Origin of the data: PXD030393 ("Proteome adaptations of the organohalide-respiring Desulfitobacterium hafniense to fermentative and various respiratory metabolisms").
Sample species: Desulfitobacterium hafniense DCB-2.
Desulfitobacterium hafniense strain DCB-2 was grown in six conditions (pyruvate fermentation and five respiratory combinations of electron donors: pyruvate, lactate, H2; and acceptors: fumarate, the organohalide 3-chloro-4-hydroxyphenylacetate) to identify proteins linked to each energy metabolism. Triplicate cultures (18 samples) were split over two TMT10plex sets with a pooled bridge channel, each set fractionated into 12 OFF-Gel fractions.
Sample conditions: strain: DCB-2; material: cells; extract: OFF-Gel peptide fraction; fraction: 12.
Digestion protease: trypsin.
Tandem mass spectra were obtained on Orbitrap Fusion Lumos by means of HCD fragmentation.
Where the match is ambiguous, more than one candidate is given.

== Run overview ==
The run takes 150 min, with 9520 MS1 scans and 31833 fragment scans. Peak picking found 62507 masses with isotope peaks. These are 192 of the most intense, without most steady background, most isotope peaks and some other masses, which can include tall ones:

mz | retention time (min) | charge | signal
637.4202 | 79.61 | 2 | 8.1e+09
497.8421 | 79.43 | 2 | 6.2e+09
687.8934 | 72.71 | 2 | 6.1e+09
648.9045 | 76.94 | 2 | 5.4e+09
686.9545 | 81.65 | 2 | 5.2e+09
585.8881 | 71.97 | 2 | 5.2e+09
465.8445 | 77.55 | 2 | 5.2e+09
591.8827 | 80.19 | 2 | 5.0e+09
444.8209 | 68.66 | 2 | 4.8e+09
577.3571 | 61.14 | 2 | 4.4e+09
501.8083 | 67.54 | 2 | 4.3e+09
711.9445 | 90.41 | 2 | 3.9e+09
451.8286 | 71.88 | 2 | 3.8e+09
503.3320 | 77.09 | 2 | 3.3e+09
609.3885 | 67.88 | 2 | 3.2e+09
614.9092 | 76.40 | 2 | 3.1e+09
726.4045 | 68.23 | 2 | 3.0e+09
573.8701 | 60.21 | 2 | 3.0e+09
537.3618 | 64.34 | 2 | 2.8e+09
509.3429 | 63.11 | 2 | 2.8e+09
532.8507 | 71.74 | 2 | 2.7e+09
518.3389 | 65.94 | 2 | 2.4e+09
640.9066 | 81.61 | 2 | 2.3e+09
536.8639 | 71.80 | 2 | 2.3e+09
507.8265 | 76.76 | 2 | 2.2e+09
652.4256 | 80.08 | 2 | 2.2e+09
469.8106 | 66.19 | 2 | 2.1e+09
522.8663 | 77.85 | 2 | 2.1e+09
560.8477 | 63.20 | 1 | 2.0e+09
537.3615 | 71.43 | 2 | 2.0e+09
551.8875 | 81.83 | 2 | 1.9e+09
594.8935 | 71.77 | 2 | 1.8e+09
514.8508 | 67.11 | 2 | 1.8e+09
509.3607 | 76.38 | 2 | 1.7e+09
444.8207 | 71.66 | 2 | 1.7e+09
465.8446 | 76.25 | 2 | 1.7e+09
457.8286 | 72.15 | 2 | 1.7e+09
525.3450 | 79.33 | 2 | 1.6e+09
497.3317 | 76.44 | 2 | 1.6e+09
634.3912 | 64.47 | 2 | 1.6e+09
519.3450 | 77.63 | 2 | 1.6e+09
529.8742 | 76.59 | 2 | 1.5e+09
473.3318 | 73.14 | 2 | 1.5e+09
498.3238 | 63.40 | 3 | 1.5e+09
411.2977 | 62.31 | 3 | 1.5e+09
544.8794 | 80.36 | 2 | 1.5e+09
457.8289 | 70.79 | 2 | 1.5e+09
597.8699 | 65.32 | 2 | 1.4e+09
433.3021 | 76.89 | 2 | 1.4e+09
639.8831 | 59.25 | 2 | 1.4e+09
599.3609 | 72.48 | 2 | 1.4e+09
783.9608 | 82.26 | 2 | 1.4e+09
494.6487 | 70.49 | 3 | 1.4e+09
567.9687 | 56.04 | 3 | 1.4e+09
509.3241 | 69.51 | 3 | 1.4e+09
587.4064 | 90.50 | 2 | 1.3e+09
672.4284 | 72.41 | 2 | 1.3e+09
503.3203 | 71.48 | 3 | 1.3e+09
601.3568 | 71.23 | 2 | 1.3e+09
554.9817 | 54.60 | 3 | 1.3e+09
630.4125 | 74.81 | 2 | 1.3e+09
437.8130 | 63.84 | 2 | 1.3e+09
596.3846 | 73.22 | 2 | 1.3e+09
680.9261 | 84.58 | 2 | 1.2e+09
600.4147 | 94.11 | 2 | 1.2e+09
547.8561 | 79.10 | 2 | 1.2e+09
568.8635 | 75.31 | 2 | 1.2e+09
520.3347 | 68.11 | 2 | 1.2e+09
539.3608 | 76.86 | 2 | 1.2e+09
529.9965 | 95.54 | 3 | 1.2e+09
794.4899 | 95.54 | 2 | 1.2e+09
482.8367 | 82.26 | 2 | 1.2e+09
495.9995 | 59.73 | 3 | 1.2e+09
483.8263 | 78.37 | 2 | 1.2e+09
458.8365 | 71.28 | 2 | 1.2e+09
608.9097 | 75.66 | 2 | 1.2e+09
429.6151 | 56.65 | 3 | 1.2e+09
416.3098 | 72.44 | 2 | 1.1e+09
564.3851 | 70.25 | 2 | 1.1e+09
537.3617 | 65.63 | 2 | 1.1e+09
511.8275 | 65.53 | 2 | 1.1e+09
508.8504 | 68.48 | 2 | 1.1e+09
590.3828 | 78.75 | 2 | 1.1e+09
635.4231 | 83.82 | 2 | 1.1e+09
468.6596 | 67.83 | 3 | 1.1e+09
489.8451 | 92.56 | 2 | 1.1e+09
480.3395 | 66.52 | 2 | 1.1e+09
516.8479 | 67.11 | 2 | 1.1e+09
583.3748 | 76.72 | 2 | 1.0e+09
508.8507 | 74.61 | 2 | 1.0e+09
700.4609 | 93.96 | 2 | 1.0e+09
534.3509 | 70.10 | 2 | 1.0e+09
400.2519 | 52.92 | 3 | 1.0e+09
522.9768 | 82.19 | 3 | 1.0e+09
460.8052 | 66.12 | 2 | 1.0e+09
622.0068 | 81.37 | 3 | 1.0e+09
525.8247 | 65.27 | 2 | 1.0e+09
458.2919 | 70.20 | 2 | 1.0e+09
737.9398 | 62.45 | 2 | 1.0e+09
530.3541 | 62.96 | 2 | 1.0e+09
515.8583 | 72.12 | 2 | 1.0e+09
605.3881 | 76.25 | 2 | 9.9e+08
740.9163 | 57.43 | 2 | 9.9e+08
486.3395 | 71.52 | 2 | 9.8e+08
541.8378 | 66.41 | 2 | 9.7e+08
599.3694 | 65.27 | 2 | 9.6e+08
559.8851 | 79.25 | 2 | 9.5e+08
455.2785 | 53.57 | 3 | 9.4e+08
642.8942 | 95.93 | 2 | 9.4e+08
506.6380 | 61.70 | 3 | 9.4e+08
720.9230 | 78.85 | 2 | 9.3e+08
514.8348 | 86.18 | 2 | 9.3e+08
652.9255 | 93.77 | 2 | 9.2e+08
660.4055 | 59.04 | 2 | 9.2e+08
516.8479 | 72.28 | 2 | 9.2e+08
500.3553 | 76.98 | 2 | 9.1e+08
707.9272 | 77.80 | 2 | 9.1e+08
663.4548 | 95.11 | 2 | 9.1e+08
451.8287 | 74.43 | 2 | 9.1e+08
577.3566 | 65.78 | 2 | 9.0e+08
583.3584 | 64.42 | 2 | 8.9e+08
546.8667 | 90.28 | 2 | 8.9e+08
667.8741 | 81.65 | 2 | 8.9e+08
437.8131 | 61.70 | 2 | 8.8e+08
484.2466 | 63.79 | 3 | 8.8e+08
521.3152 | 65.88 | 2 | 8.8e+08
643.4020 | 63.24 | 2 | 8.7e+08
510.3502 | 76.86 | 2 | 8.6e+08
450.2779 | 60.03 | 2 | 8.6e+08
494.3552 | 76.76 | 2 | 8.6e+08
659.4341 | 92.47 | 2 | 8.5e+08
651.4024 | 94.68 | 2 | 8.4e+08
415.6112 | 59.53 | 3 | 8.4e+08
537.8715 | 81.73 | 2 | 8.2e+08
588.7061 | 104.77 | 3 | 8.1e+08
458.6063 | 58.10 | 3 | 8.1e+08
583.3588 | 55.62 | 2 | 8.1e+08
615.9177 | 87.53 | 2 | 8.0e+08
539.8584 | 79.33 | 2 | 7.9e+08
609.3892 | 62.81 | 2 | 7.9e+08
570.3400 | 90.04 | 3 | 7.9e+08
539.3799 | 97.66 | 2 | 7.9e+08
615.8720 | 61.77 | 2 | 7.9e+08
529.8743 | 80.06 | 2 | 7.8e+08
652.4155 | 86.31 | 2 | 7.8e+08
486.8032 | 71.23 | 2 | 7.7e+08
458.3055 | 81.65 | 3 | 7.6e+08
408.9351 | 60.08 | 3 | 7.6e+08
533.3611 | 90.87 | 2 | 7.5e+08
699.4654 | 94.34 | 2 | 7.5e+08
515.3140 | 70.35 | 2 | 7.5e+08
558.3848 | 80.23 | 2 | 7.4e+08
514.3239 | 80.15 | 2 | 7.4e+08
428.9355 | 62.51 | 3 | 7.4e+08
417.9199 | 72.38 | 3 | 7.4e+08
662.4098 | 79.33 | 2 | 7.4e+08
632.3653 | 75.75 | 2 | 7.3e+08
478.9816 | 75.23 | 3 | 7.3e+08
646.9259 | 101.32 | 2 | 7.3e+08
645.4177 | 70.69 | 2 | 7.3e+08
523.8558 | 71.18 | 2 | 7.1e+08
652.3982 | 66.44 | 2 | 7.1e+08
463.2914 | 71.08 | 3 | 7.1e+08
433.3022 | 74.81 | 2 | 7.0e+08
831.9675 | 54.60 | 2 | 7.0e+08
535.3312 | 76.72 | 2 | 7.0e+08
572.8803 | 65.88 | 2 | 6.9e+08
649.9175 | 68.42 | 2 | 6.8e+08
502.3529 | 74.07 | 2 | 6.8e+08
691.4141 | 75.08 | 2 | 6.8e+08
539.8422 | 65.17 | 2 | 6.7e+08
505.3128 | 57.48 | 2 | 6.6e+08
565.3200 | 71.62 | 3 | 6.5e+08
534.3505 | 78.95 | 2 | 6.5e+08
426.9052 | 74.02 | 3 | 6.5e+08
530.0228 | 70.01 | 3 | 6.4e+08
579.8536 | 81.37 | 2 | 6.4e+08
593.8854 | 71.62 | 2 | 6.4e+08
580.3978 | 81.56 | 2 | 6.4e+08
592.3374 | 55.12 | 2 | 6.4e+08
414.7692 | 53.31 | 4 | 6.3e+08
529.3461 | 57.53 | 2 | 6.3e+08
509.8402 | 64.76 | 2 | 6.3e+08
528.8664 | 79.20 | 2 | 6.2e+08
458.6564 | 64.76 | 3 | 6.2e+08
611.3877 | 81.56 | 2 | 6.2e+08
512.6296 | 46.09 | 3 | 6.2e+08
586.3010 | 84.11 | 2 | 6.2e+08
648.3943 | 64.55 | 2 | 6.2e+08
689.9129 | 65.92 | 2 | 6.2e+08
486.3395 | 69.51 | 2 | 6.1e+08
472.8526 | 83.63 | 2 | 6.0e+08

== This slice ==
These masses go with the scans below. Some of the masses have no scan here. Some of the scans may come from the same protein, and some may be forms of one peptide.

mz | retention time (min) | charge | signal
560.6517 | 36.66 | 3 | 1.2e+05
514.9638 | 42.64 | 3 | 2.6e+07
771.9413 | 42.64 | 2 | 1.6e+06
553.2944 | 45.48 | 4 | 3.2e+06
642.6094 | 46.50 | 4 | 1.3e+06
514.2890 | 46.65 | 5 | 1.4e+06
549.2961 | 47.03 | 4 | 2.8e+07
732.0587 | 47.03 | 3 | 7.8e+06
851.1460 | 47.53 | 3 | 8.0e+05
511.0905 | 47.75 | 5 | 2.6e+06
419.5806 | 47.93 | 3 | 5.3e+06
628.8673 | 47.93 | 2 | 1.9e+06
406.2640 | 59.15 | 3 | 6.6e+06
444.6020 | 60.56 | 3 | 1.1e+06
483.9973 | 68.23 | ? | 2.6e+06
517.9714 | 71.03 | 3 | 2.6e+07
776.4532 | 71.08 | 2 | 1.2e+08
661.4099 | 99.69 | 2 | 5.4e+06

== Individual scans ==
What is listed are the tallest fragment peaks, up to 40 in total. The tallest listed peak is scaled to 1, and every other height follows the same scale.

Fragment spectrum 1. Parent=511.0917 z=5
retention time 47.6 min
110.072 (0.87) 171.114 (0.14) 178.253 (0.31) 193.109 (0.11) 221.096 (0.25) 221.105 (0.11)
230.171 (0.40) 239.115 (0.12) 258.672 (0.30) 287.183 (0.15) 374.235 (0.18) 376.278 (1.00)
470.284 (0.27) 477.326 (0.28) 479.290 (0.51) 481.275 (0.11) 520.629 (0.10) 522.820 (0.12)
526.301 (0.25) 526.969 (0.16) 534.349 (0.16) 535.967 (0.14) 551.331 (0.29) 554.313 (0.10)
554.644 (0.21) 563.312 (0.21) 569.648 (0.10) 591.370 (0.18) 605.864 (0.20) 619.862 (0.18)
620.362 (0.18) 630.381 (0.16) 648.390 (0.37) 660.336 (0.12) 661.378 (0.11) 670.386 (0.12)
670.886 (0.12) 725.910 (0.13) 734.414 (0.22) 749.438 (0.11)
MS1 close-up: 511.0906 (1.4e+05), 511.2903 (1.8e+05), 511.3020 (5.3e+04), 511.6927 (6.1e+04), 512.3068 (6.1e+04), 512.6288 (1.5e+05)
Peak identities: 110.07 (imm H); 221.11 (int(HT-H2O)); 230.17 (tag ion); 239.12 (int(HT)); 258.67 (y3-H2O++); 287.18 (y4-H2O++); 374.24 (b2++); 376.28 (y1); 477.33 (y2); 522.82 (b5++); 534.35 (y3); 551.33 (b6++); 591.37 (y4); 619.86 (b7++); 620.36 (b7++ M+1); 630.38 (y5-H2O); 648.39 (y5); 661.38 (b8-H2O++); 670.39 (b8++); 670.89 (b8++ M+1); 734.41 (b9++); 749.44 (y6)
Ranking:
1) (tmt)-K(tmt)C(cam)PVTGHTQHTPTGGGTK(tmt) (0.99)

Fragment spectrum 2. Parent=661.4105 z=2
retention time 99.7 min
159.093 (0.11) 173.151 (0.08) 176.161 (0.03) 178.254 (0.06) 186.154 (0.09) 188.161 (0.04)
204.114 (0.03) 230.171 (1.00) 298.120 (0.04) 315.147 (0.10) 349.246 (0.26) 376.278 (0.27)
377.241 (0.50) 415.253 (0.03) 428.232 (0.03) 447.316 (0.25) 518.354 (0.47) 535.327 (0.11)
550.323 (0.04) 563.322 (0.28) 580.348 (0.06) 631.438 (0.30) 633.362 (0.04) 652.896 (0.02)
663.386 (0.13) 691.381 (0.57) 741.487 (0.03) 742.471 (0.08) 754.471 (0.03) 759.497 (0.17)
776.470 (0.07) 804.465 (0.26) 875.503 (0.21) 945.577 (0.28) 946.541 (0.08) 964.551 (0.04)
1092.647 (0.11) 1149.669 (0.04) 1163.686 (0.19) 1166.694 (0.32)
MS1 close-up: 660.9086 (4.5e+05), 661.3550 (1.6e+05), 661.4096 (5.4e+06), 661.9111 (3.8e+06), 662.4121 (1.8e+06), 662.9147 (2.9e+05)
Peak identities: 159.09 (imm W); 230.17 (tag ion); 315.15 (int(WQ)); 349.25 (a1); 376.28 (y1); 377.24 (b1); 428.23 (int(WQI)); 447.32 (y2); 518.35 (y3); 535.33 (a2); 563.32 (b2); 631.44 (y4); 652.90 (prec-NH3++); 663.39 (a3); 691.38 (b3); 742.47 (y5-NH3); 759.50 (y5); 776.47 (a4); 804.47 (b4); 875.50 (b5); 945.58 (y6); 946.54 (b6)
Ranking:
1) (tmt)-FWQIAAK(tmt) (0.99)

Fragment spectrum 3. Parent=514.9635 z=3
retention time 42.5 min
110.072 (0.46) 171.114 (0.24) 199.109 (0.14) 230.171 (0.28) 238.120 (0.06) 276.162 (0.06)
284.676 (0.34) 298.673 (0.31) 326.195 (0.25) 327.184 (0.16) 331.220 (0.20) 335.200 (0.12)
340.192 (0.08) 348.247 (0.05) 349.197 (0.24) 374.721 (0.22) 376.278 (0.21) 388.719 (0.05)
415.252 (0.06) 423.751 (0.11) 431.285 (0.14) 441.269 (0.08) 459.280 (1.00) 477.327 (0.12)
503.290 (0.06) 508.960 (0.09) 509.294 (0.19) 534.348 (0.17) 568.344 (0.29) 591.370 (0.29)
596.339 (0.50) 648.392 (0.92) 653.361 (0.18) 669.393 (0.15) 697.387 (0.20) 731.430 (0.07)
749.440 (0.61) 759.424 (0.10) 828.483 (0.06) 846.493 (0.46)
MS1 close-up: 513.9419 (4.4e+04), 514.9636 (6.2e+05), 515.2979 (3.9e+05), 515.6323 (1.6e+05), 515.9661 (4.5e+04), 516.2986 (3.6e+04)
Against scan 1, the neutral mass is about 1008.55 Da lighter. Recurring here: that scan's y1, y2, y3, y4, y5 and y6.
Peak identities: 110.07 (imm H); 171.11 (int(TP-CO)); 199.11 (int(TP)); 230.17 (tag ion); 298.67 (b3++); 331.22 (b1); 340.19 (b4-H2O++); 349.20 (b4++); 376.28 (y1); 388.72 (b5-H2O++); 423.75 (y7++); 431.29 (a2); 441.27 (b2-H2O); 459.28 (b2); 477.33 (y2); 508.96 (prec-H2O+++); 534.35 (y3); 568.34 (a3); 591.37 (y4); 596.34 (b3); 648.39 (y5); 669.39 (a4); 697.39 (b4); 731.43 (y6-H2O); 749.44 (y6); 828.48 (y7-H2O); 846.49 (y7)
Ranking:
1) (tmt)-TQHTPTGGGTK(tmt) (0.99)

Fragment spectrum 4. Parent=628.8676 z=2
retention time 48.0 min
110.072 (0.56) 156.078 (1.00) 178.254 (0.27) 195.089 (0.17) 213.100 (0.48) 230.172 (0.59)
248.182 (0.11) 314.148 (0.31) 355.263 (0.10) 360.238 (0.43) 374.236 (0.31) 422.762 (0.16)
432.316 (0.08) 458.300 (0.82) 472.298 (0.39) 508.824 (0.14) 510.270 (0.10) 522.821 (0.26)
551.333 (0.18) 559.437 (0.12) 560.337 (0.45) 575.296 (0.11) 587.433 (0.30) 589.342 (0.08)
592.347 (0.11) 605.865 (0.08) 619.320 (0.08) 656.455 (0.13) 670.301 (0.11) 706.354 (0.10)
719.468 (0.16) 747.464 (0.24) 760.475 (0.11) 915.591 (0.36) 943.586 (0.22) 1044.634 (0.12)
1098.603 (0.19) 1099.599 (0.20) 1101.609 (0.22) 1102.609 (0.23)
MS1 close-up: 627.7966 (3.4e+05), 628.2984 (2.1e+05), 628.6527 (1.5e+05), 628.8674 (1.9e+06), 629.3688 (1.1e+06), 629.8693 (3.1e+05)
Peak identities: 110.07 (imm H); 156.08 (y1); 195.09 (y2-H2O); 213.10 (y2); 230.17 (tag ion); 314.15 (y3); 472.30 (b4++); 510.27 (y5); 522.82 (b5++); 551.33 (b6++); 559.44 (a1); 587.43 (b1); 670.30 (y6); 719.47 (a2); 747.46 (b2); 915.59 (a4); 943.59 (b4); 1044.63 (b5)
Ranking:
1) (tmt)-K(tmt)C(cam)PVTGH (0.95)

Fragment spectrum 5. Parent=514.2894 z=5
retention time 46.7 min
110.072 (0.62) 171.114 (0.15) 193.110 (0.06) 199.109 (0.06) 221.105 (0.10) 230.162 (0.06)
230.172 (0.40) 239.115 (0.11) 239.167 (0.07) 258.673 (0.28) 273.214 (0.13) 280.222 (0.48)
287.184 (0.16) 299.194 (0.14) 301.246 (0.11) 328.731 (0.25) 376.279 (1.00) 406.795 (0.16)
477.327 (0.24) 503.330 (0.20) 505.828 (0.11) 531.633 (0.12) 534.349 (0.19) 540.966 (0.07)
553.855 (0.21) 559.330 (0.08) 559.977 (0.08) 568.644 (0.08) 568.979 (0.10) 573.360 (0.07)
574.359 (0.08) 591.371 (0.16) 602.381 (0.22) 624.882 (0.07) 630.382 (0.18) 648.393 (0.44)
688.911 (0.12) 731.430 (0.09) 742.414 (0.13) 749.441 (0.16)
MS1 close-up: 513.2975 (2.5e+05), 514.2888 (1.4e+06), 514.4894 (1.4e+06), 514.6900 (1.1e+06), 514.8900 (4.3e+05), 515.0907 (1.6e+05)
Against scan 1, the neutral mass is about 15.99 Da heavier. The peaks in common include that scan's y1, y2, y3, y4, y5 and y6. Shifted by that mass, divided by the ion's charge: that scan's b6++ to 559.33, b9++ to 742.41.
Peak identities: 110.07 (imm H); 171.11 (int(TP-CO)); 199.11 (int(TP)); 221.11 (int(HT-H2O)); 230.16 (y2-H2O++); 230.17 (tag ion); 239.12 (int(HT)); 239.17 (y2++); 258.67 (y3-H2O++); 287.18 (y4-H2O++); 376.28 (y1); 477.33 (y2); 534.35 (y3); 540.97 (b10+++); 559.33 (b6++); 573.36 (y4-H2O); 591.37 (y4); 630.38 (y5-H2O); 648.39 (y5); 731.43 (y6-H2O); 742.41 (b9++); 749.44 (y6)
Ranking:
1) (tmt)-K(tmt)C(cam)P(ox)VTGHTQHTPTGGGTK(tmt) (0.60)
2) (tmt)-K(tmt)C(cam)PVTGH(ox)TQHTPTGGGTK(tmt) (0.05)
Localization is not certain.

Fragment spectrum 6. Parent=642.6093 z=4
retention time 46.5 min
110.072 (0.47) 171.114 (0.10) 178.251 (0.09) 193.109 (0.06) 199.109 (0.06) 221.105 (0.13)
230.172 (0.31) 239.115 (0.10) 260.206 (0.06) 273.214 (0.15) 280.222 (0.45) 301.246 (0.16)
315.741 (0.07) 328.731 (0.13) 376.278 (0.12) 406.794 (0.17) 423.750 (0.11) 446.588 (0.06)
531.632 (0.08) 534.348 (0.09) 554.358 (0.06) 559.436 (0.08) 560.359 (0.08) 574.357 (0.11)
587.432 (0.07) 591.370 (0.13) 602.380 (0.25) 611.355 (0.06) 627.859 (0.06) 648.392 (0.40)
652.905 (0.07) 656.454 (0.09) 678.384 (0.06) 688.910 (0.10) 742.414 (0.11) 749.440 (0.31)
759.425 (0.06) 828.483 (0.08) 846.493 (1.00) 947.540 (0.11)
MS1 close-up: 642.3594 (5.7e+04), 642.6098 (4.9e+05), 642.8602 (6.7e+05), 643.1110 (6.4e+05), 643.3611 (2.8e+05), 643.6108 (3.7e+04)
Peak identities: 110.07 (imm H); 171.11 (int(TP-CO)); 199.11 (int(TP)); 221.11 (int(HT-H2O)); 230.17 (tag ion); 239.12 (int(HT)); 376.28 (y1); 423.75 (y7++); 534.35 (y3); 559.44 (a1); 587.43 (b1); 591.37 (y4); 627.86 (b7++); 648.39 (y5); 678.38 (b8++); 742.41 (b9++); 749.44 (y6); 828.48 (y7-H2O); 846.49 (y7); 947.54 (y8)
Ranking:
1) (tmt)-K(tmt)C(cam)P(ox)VTGHTQHTPTGGGTK(tmt) (0.35)
2) (tmt)-K(tmt)C(cam)PVTGH(ox)TQHTPTGGGTK(tmt) (0.35)
Localization is not certain.

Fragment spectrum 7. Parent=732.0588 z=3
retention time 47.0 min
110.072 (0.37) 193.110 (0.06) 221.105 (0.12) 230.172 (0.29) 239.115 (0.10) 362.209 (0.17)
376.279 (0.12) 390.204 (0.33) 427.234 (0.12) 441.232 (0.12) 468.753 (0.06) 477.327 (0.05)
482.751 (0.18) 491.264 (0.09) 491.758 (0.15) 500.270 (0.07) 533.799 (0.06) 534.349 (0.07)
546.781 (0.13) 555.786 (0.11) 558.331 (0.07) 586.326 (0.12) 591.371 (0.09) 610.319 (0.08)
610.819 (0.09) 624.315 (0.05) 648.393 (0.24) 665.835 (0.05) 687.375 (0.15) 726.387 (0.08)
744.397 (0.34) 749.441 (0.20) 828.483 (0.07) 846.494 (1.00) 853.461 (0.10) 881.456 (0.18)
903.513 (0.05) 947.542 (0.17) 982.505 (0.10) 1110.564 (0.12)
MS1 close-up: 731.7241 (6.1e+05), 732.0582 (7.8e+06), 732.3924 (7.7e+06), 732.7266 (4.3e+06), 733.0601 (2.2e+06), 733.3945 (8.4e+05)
Compared with scan 1, the neutral mass is about 357.27 Da lighter. Recurring here: scan 1's y1, y2, y3, y4, y5 and y6. Shifted by that mass, divided by the ion's charge: that scan's b7++ to 441.23 (b6++ here), b8++ to 491.76 (b7++ here), b9++ to 555.79 (b8++ here).
Peak identities: 110.07 (imm H); 221.11 (int(HT-H2O)); 230.17 (tag ion); 239.12 (int(HT)); 362.21 (a1); 376.28 (y1); 390.20 (b1); 441.23 (b6++); 477.33 (y2); 482.75 (b7-H2O++); 491.76 (b7++); 533.80 (y9-H2O++); 534.35 (y3); 546.78 (b8-H2O++); 555.79 (b8++); 558.33 (a3); 586.33 (b3); 591.37 (y4); 624.32 (b9++); 648.39 (y5); 665.84 (b10-H2O++); 687.38 (b4); 726.39 (prec-NH3+++); 744.40 (b5); 749.44 (y6); 828.48 (y7-H2O); 846.49 (y7); 853.46 (a6); 881.46 (b6); 947.54 (y8); 982.51 (b7); 1110.56 (b8)
Ranking:
1) (tmt)-C(cam)PVTGHTQHTPTGGGTK(tmt) (0.99)

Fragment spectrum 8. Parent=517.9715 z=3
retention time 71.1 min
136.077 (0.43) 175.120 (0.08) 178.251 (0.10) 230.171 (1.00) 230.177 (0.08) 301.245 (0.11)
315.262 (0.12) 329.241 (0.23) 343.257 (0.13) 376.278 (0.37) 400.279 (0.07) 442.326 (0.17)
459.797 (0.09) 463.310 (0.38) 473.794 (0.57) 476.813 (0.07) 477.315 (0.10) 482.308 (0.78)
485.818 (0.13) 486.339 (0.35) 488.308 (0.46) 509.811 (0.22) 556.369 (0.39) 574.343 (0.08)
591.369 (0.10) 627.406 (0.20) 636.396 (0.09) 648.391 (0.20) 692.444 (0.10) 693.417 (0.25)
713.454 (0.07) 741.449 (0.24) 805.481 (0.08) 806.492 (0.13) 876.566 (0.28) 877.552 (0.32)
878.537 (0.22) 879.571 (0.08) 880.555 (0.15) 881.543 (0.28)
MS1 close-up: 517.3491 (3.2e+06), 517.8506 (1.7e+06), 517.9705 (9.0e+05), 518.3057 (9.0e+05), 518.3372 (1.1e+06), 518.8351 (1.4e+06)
Peak identities: 136.08 (imm Y); 230.17 (tag ion); 301.25 (a1); 329.24 (b1); 376.28 (y1); 442.33 (b2); 463.31 (y2); 556.37 (b3); 574.34 (y3-NH3); 591.37 (y3); 627.41 (b4); 648.39 (y4); 713.45 (a5); 741.45 (b5)
Ranking:
1) (tmt)-VLNANYGQSK(tmt) (0.99)

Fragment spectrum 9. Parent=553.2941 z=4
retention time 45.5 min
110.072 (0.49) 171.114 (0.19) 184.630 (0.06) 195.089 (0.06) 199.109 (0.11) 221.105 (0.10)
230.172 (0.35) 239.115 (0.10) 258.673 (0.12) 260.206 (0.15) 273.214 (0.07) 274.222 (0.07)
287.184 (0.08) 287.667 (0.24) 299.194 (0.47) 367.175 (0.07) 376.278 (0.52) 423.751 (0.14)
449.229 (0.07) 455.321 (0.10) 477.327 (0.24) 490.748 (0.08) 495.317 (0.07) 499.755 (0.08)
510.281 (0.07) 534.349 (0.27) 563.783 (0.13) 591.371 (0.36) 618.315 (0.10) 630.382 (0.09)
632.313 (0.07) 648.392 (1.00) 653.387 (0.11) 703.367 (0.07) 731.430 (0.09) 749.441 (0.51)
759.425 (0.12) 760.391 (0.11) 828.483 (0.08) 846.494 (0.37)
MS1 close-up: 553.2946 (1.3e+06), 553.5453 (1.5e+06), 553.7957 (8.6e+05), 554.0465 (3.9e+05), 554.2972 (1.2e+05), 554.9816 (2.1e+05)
Against scan 7, the neutral mass is about 15.99 Da heavier. Shared peaks include scan 7's y1, y2, y3, y4, y5, y6 and y7. Moved by the same mass, divided by the ion's charge: scan 7's b4 to 703.37, b5 to 760.39, b6++ to 449.23, b7++ to 499.76, b8++ to 563.78.
Peak identities: 110.07 (imm H); 171.11 (int(TP-CO)); 195.09 (int(GH)); 199.11 (int(TP)); 221.11 (int(HT-H2O)); 230.17 (tag ion); 239.12 (int(HT)); 258.67 (y3-H2O++); 287.18 (y4-H2O++); 367.18 (int(HTQ)); 376.28 (y1); 423.75 (y7++); 449.23 (b6++); 477.33 (y2); 490.75 (b7-H2O++); 499.76 (b7++); 534.35 (y3); 563.78 (b8++); 591.37 (y4); 630.38 (y5-H2O); 632.31 (b9++); 648.39 (y5); 703.37 (b4); 731.43 (y6-H2O); 749.44 (y6); 760.39 (b5); 828.48 (y7-H2O); 846.49 (y7)
Ranking:
1) (tmt)-C(cam)P(ox)VTGHTQHTPTGGGTK(tmt) (0.70)

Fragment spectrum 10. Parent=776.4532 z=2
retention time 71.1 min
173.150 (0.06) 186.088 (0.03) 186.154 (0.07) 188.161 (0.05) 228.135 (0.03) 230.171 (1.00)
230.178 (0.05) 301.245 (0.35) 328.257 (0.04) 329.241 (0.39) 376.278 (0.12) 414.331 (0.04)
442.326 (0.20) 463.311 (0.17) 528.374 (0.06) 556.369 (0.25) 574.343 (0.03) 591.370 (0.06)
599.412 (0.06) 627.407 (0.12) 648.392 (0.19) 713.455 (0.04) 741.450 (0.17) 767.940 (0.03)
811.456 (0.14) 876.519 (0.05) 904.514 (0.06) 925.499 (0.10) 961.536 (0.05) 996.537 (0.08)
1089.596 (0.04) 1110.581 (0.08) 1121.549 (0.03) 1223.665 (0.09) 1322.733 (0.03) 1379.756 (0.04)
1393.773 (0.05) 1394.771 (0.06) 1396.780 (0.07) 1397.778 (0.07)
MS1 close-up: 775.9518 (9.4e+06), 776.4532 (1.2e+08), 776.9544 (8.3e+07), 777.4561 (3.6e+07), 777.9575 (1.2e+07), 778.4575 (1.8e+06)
The same neutral mass as scan 8, at another charge and at about the same time. Recurring here: that scan's b2, b3, b4, b5, y1, y2, y3 and y4.
Peak identities: 186.09 (int(NA)); 228.14 (int(LN)); 230.17 (tag ion); 301.25 (a1); 329.24 (b1); 376.28 (y1); 414.33 (a2); 442.33 (b2); 463.31 (y2); 528.37 (a3); 556.37 (b3); 574.34 (y3-NH3); 591.37 (y3); 599.41 (a4); 627.41 (b4); 648.39 (y4); 713.46 (a5); 741.45 (b5); 767.94 (prec-NH3++); 811.46 (y5); 876.52 (a6); 904.51 (b6); 925.50 (y6); 961.54 (b7); 996.54 (y7); 1089.60 (b8); 1110.58 (y8); 1223.67 (y9)
Ranking:
1) (tmt)-VLNANYGQSK(tmt) (0.99)

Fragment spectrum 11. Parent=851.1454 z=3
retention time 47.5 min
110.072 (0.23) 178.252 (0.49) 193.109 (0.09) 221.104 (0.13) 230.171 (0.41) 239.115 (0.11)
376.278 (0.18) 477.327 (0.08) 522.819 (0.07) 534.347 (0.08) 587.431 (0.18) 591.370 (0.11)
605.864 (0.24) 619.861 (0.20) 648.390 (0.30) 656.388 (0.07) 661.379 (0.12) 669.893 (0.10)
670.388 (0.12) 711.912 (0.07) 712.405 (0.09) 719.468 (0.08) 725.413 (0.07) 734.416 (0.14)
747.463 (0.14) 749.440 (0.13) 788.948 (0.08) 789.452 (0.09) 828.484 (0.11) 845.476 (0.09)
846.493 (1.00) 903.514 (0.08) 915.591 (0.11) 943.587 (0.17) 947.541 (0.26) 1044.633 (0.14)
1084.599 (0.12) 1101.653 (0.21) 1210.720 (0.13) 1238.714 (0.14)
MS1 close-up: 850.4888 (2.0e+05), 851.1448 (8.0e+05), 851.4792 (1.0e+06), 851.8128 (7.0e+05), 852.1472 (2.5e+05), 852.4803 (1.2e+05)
Same neutral mass as scan 1, in a different charge state and at about the same time. Recurring here: that scan's b8++, b9++, y1, y2, y3, y4, y5 and y6.
Peak identities: 110.07 (imm H); 221.10 (int(HT-H2O)); 230.17 (tag ion); 239.12 (int(HT)); 376.28 (y1); 477.33 (y2); 522.82 (b5++); 534.35 (y3); 587.43 (b1); 591.37 (y4); 619.86 (b7++); 648.39 (y5); 661.38 (b8-H2O++); 670.39 (b8++); 719.47 (a2); 725.41 (b9-H2O++); 734.42 (b9++); 747.46 (b2); 749.44 (y6); 828.48 (y7-H2O); 846.49 (y7); 915.59 (a4); 943.59 (b4); 947.54 (y8); 1044.63 (b5); 1084.60 (y9); 1101.65 (b6); 1210.72 (a7); 1238.71 (b7)
Ranking:
1) (tmt)-K(tmt)C(cam)PVTGHTQHTPTGGGTK(tmt) (0.99)

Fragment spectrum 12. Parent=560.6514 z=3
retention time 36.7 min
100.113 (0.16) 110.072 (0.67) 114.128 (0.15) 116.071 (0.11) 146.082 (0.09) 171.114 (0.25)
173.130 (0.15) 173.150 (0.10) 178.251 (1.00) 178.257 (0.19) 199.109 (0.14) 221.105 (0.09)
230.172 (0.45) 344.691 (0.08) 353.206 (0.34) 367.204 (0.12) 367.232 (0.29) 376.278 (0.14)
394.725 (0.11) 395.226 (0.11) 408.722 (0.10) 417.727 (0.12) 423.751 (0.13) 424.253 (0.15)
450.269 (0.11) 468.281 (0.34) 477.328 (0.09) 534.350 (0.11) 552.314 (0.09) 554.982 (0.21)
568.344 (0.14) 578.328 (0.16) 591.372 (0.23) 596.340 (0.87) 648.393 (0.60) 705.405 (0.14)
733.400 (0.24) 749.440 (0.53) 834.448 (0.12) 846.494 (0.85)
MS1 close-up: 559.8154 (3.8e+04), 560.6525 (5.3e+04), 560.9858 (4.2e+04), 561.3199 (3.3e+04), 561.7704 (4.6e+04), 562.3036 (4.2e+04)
Compared with scan 3, this peptide measures about 137.06 Da heavier. Recurring here: scan 3's y1, y2, y3, y4, y5, y6, y7 and y7++. Moved by the same mass, divided by the ion's charge: scan 3's b1 to 468.28 (b2 here), b2 to 596.34 (b3 here), b3 to 733.40 (b4 here), b3++ to 367.20 (b4++ here), b4 to 834.45 (b5 here).
Peak identities: 110.07 (imm H); 171.11 (int(TP-CO)); 199.11 (int(TP)); 230.17 (tag ion); 367.20 (b4++); 367.23 (b1); 376.28 (y1); 408.72 (b5-H2O++); 417.73 (b5++); 423.75 (y7++); 450.27 (b2-H2O); 468.28 (b2); 477.33 (y2); 534.35 (y3); 568.34 (a3); 578.33 (b3-H2O); 591.37 (y4); 596.34 (b3); 648.39 (y5); 705.41 (a4); 733.40 (b4); 749.44 (y6); 834.45 (b5); 846.49 (y7)
Ranking:
1) (tmt)-HTQHTPTGGGTK(tmt) (0.99)

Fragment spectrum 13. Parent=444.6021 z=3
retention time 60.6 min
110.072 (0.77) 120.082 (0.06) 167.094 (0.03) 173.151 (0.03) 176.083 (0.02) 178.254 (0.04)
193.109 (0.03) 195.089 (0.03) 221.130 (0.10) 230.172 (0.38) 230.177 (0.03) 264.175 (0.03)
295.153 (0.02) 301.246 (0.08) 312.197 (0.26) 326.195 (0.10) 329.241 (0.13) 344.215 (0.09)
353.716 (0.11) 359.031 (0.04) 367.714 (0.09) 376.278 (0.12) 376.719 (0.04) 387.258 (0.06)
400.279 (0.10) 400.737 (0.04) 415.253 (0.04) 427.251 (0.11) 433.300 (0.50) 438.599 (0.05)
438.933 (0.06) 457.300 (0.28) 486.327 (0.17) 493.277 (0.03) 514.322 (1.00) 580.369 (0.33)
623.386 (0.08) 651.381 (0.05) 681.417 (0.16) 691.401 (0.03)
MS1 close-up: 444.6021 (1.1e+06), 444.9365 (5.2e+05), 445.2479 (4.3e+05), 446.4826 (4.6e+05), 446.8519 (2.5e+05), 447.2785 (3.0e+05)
Peak identities: 110.07 (imm H); 120.08 (imm F); 167.09 (int(GH-CO)); 195.09 (int(GH)); 230.17 (tag ion); 301.25 (a1); 326.20 (b5++); 329.24 (b1); 367.71 (b6-H2O++); 376.28 (y1); 376.72 (b6++); 400.28 (b2); 400.74 (y5-H2O++); 433.30 (y2); 438.60 (prec-H2O+++); 438.93 (prec-H2O+++ M+1); 457.30 (b3); 486.33 (a4); 493.28 (y8-H2O++); 514.32 (b4); 580.37 (y3); 623.39 (a5); 651.38 (b5); 681.42 (y4)
Ranking:
1) (tmt)-VAGGHTFGK(tmt) (0.99)

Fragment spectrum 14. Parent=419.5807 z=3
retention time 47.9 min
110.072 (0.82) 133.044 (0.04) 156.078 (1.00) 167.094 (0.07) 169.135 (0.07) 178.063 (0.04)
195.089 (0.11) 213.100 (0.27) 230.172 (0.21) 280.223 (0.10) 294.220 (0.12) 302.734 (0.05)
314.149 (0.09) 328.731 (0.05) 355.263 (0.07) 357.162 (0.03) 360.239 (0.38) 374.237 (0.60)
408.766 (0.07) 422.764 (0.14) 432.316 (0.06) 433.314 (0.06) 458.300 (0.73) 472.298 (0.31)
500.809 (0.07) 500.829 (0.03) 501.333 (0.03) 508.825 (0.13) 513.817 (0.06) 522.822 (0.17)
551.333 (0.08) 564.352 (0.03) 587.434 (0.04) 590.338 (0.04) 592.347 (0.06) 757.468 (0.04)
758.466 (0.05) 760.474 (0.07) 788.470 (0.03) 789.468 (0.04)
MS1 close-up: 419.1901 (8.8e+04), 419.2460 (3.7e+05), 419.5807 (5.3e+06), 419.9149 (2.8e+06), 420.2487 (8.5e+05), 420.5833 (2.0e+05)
The same neutral mass as scan 4, at another charge and at about the same time. The peaks in common include that scan's b1, b4++, b5++, b6++, y1, y2 and y3.
Peak identities: 110.07 (imm H); 133.04 (imm C(cam)); 156.08 (y1); 195.09 (y2-H2O); 213.10 (y2); 230.17 (tag ion); 294.22 (b1++); 314.15 (y3); 357.16 (int(C(cam)PV)); 374.24 (b2++); 422.76 (b3++); 472.30 (b4++); 513.82 (b5-H2O++); 522.82 (b5++); 551.33 (b6++); 587.43 (b1)
Ranking:
1) (tmt)-K(tmt)C(cam)PVTGH (0.99)

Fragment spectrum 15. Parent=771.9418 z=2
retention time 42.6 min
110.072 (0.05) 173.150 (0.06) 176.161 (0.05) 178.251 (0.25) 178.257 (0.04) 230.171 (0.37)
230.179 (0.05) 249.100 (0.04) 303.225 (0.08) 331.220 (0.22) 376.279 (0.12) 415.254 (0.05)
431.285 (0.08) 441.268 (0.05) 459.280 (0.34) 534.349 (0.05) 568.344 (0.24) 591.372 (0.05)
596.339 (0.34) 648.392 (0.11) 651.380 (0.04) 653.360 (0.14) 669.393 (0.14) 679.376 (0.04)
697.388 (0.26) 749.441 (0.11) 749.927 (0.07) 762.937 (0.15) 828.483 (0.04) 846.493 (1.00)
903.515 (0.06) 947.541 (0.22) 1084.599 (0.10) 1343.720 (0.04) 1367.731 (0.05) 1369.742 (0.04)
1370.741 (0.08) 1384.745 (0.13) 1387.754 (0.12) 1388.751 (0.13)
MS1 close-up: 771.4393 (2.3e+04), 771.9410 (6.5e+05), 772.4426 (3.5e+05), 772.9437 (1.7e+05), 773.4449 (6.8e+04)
Same neutral mass as scan 3, in a different charge state and at about the same time. The peaks in common include that scan's b3, b4, y1, y3, y4, y5, y6 and y7.
Peak identities: 110.07 (imm H); 230.17 (tag ion); 303.23 (a1); 331.22 (b1); 376.28 (y1); 431.29 (a2); 441.27 (b2-H2O); 459.28 (b2); 534.35 (y3); 568.34 (a3); 591.37 (y4); 596.34 (b3); 648.39 (y5); 669.39 (a4); 679.38 (b4-H2O); 697.39 (b4); 749.44 (y6); 762.94 (prec-H2O++); 828.48 (y7-H2O); 846.49 (y7); 947.54 (y8); 1084.60 (y9)
Ranking:
1) (tmt)-TQHTPTGGGTK(tmt) (0.99)

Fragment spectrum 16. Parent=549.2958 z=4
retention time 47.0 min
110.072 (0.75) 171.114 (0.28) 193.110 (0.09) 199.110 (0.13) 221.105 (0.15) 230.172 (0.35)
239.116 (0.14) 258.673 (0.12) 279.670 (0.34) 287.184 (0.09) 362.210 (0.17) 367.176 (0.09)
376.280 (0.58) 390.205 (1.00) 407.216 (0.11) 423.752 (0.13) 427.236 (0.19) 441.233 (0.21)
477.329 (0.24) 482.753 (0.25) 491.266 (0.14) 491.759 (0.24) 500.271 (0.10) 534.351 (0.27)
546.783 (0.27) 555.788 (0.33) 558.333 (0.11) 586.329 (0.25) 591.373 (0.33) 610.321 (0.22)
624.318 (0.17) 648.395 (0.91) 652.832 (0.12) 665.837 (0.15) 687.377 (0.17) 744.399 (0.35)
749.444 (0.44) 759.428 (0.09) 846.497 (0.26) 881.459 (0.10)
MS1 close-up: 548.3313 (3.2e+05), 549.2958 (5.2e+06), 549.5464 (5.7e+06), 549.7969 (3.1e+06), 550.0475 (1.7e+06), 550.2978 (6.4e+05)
Same neutral mass as scan 7, in a different charge state and at about the same time. Shared peaks include that scan's b9++, y1, y2, y3, y4, y5, y6 and y7.
Peak identities: 110.07 (imm H); 171.11 (int(TP-CO)); 199.11 (int(TP)); 221.11 (int(HT-H2O)); 230.17 (tag ion); 239.12 (int(HT)); 258.67 (y3-H2O++); 287.18 (y4-H2O++); 362.21 (y9+++); 367.18 (int(HTQ)); 376.28 (y1); 390.21 (b1); 423.75 (y7++); 441.23 (b6++); 477.33 (y2); 482.75 (b7-H2O++); 491.76 (b7++); 534.35 (y3); 546.78 (b8-H2O++); 555.79 (b8++); 558.33 (a3); 586.33 (b3); 591.37 (y4); 624.32 (b9++); 648.40 (y5); 665.84 (b10-H2O++); 687.38 (b4); 744.40 (b5); 749.44 (y6); 846.50 (y7); 881.46 (b6)
Ranking:
1) (tmt)-C(cam)PVTGHTQHTPTGGGTK(tmt) (0.99)

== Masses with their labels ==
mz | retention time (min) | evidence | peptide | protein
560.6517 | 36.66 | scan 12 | (tmt)-HTQHTPTGGGTK(tmt) | katG
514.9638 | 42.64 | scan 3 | (tmt)-TQHTPTGGGTK(tmt) | katG
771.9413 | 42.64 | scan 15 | (tmt)-TQHTPTGGGTK(tmt) | katG
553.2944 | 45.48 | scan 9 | (tmt)-C(cam)P(ox)VTGHTQHTPTGGGTK(tmt) (uncertain) | katG, if the peptide is right
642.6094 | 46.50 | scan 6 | (tmt)-K(tmt)C(cam)P(ox)VTGHTQHTPTGGGTK(tmt) (only a guess) | katG, if the peptide is right
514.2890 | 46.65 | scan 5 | (tmt)-K(tmt)C(cam)P(ox)VTGHTQHTPTGGGTK(tmt) (uncertain) | katG, if the peptide is right
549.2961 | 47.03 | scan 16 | (tmt)-C(cam)PVTGHTQHTPTGGGTK(tmt) | katG
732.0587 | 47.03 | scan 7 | (tmt)-C(cam)PVTGHTQHTPTGGGTK(tmt) | katG
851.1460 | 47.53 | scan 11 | (tmt)-K(tmt)C(cam)PVTGHTQHTPTGGGTK(tmt) | katG
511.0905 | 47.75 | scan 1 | (tmt)-K(tmt)C(cam)PVTGHTQHTPTGGGTK(tmt) | katG
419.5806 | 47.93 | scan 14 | (tmt)-K(tmt)C(cam)PVTGH | katG
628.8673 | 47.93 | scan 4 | (tmt)-K(tmt)C(cam)PVTGH | katG
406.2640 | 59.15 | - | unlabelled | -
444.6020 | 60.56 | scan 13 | (tmt)-VAGGHTFGK(tmt) | katG
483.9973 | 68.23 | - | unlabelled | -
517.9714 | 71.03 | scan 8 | (tmt)-VLNANYGQSK(tmt) | katG
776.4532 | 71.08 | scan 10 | (tmt)-VLNANYGQSK(tmt) | katG
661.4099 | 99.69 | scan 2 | (tmt)-FWQIAAK(tmt) | Peptidoglycan-binding LysM (B8FSR2)

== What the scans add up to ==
- Scans 1, 3, 4, 7, 8, 10, 11, 12, 13, 14, 15 and 16: 7 peptides of Catalase-peroxidase (katG, Q24YU1). These scans cover residues 5-22, 255-263 and 622-631 of its 730 residues. Scans 5, 6 and 9 may belong here too.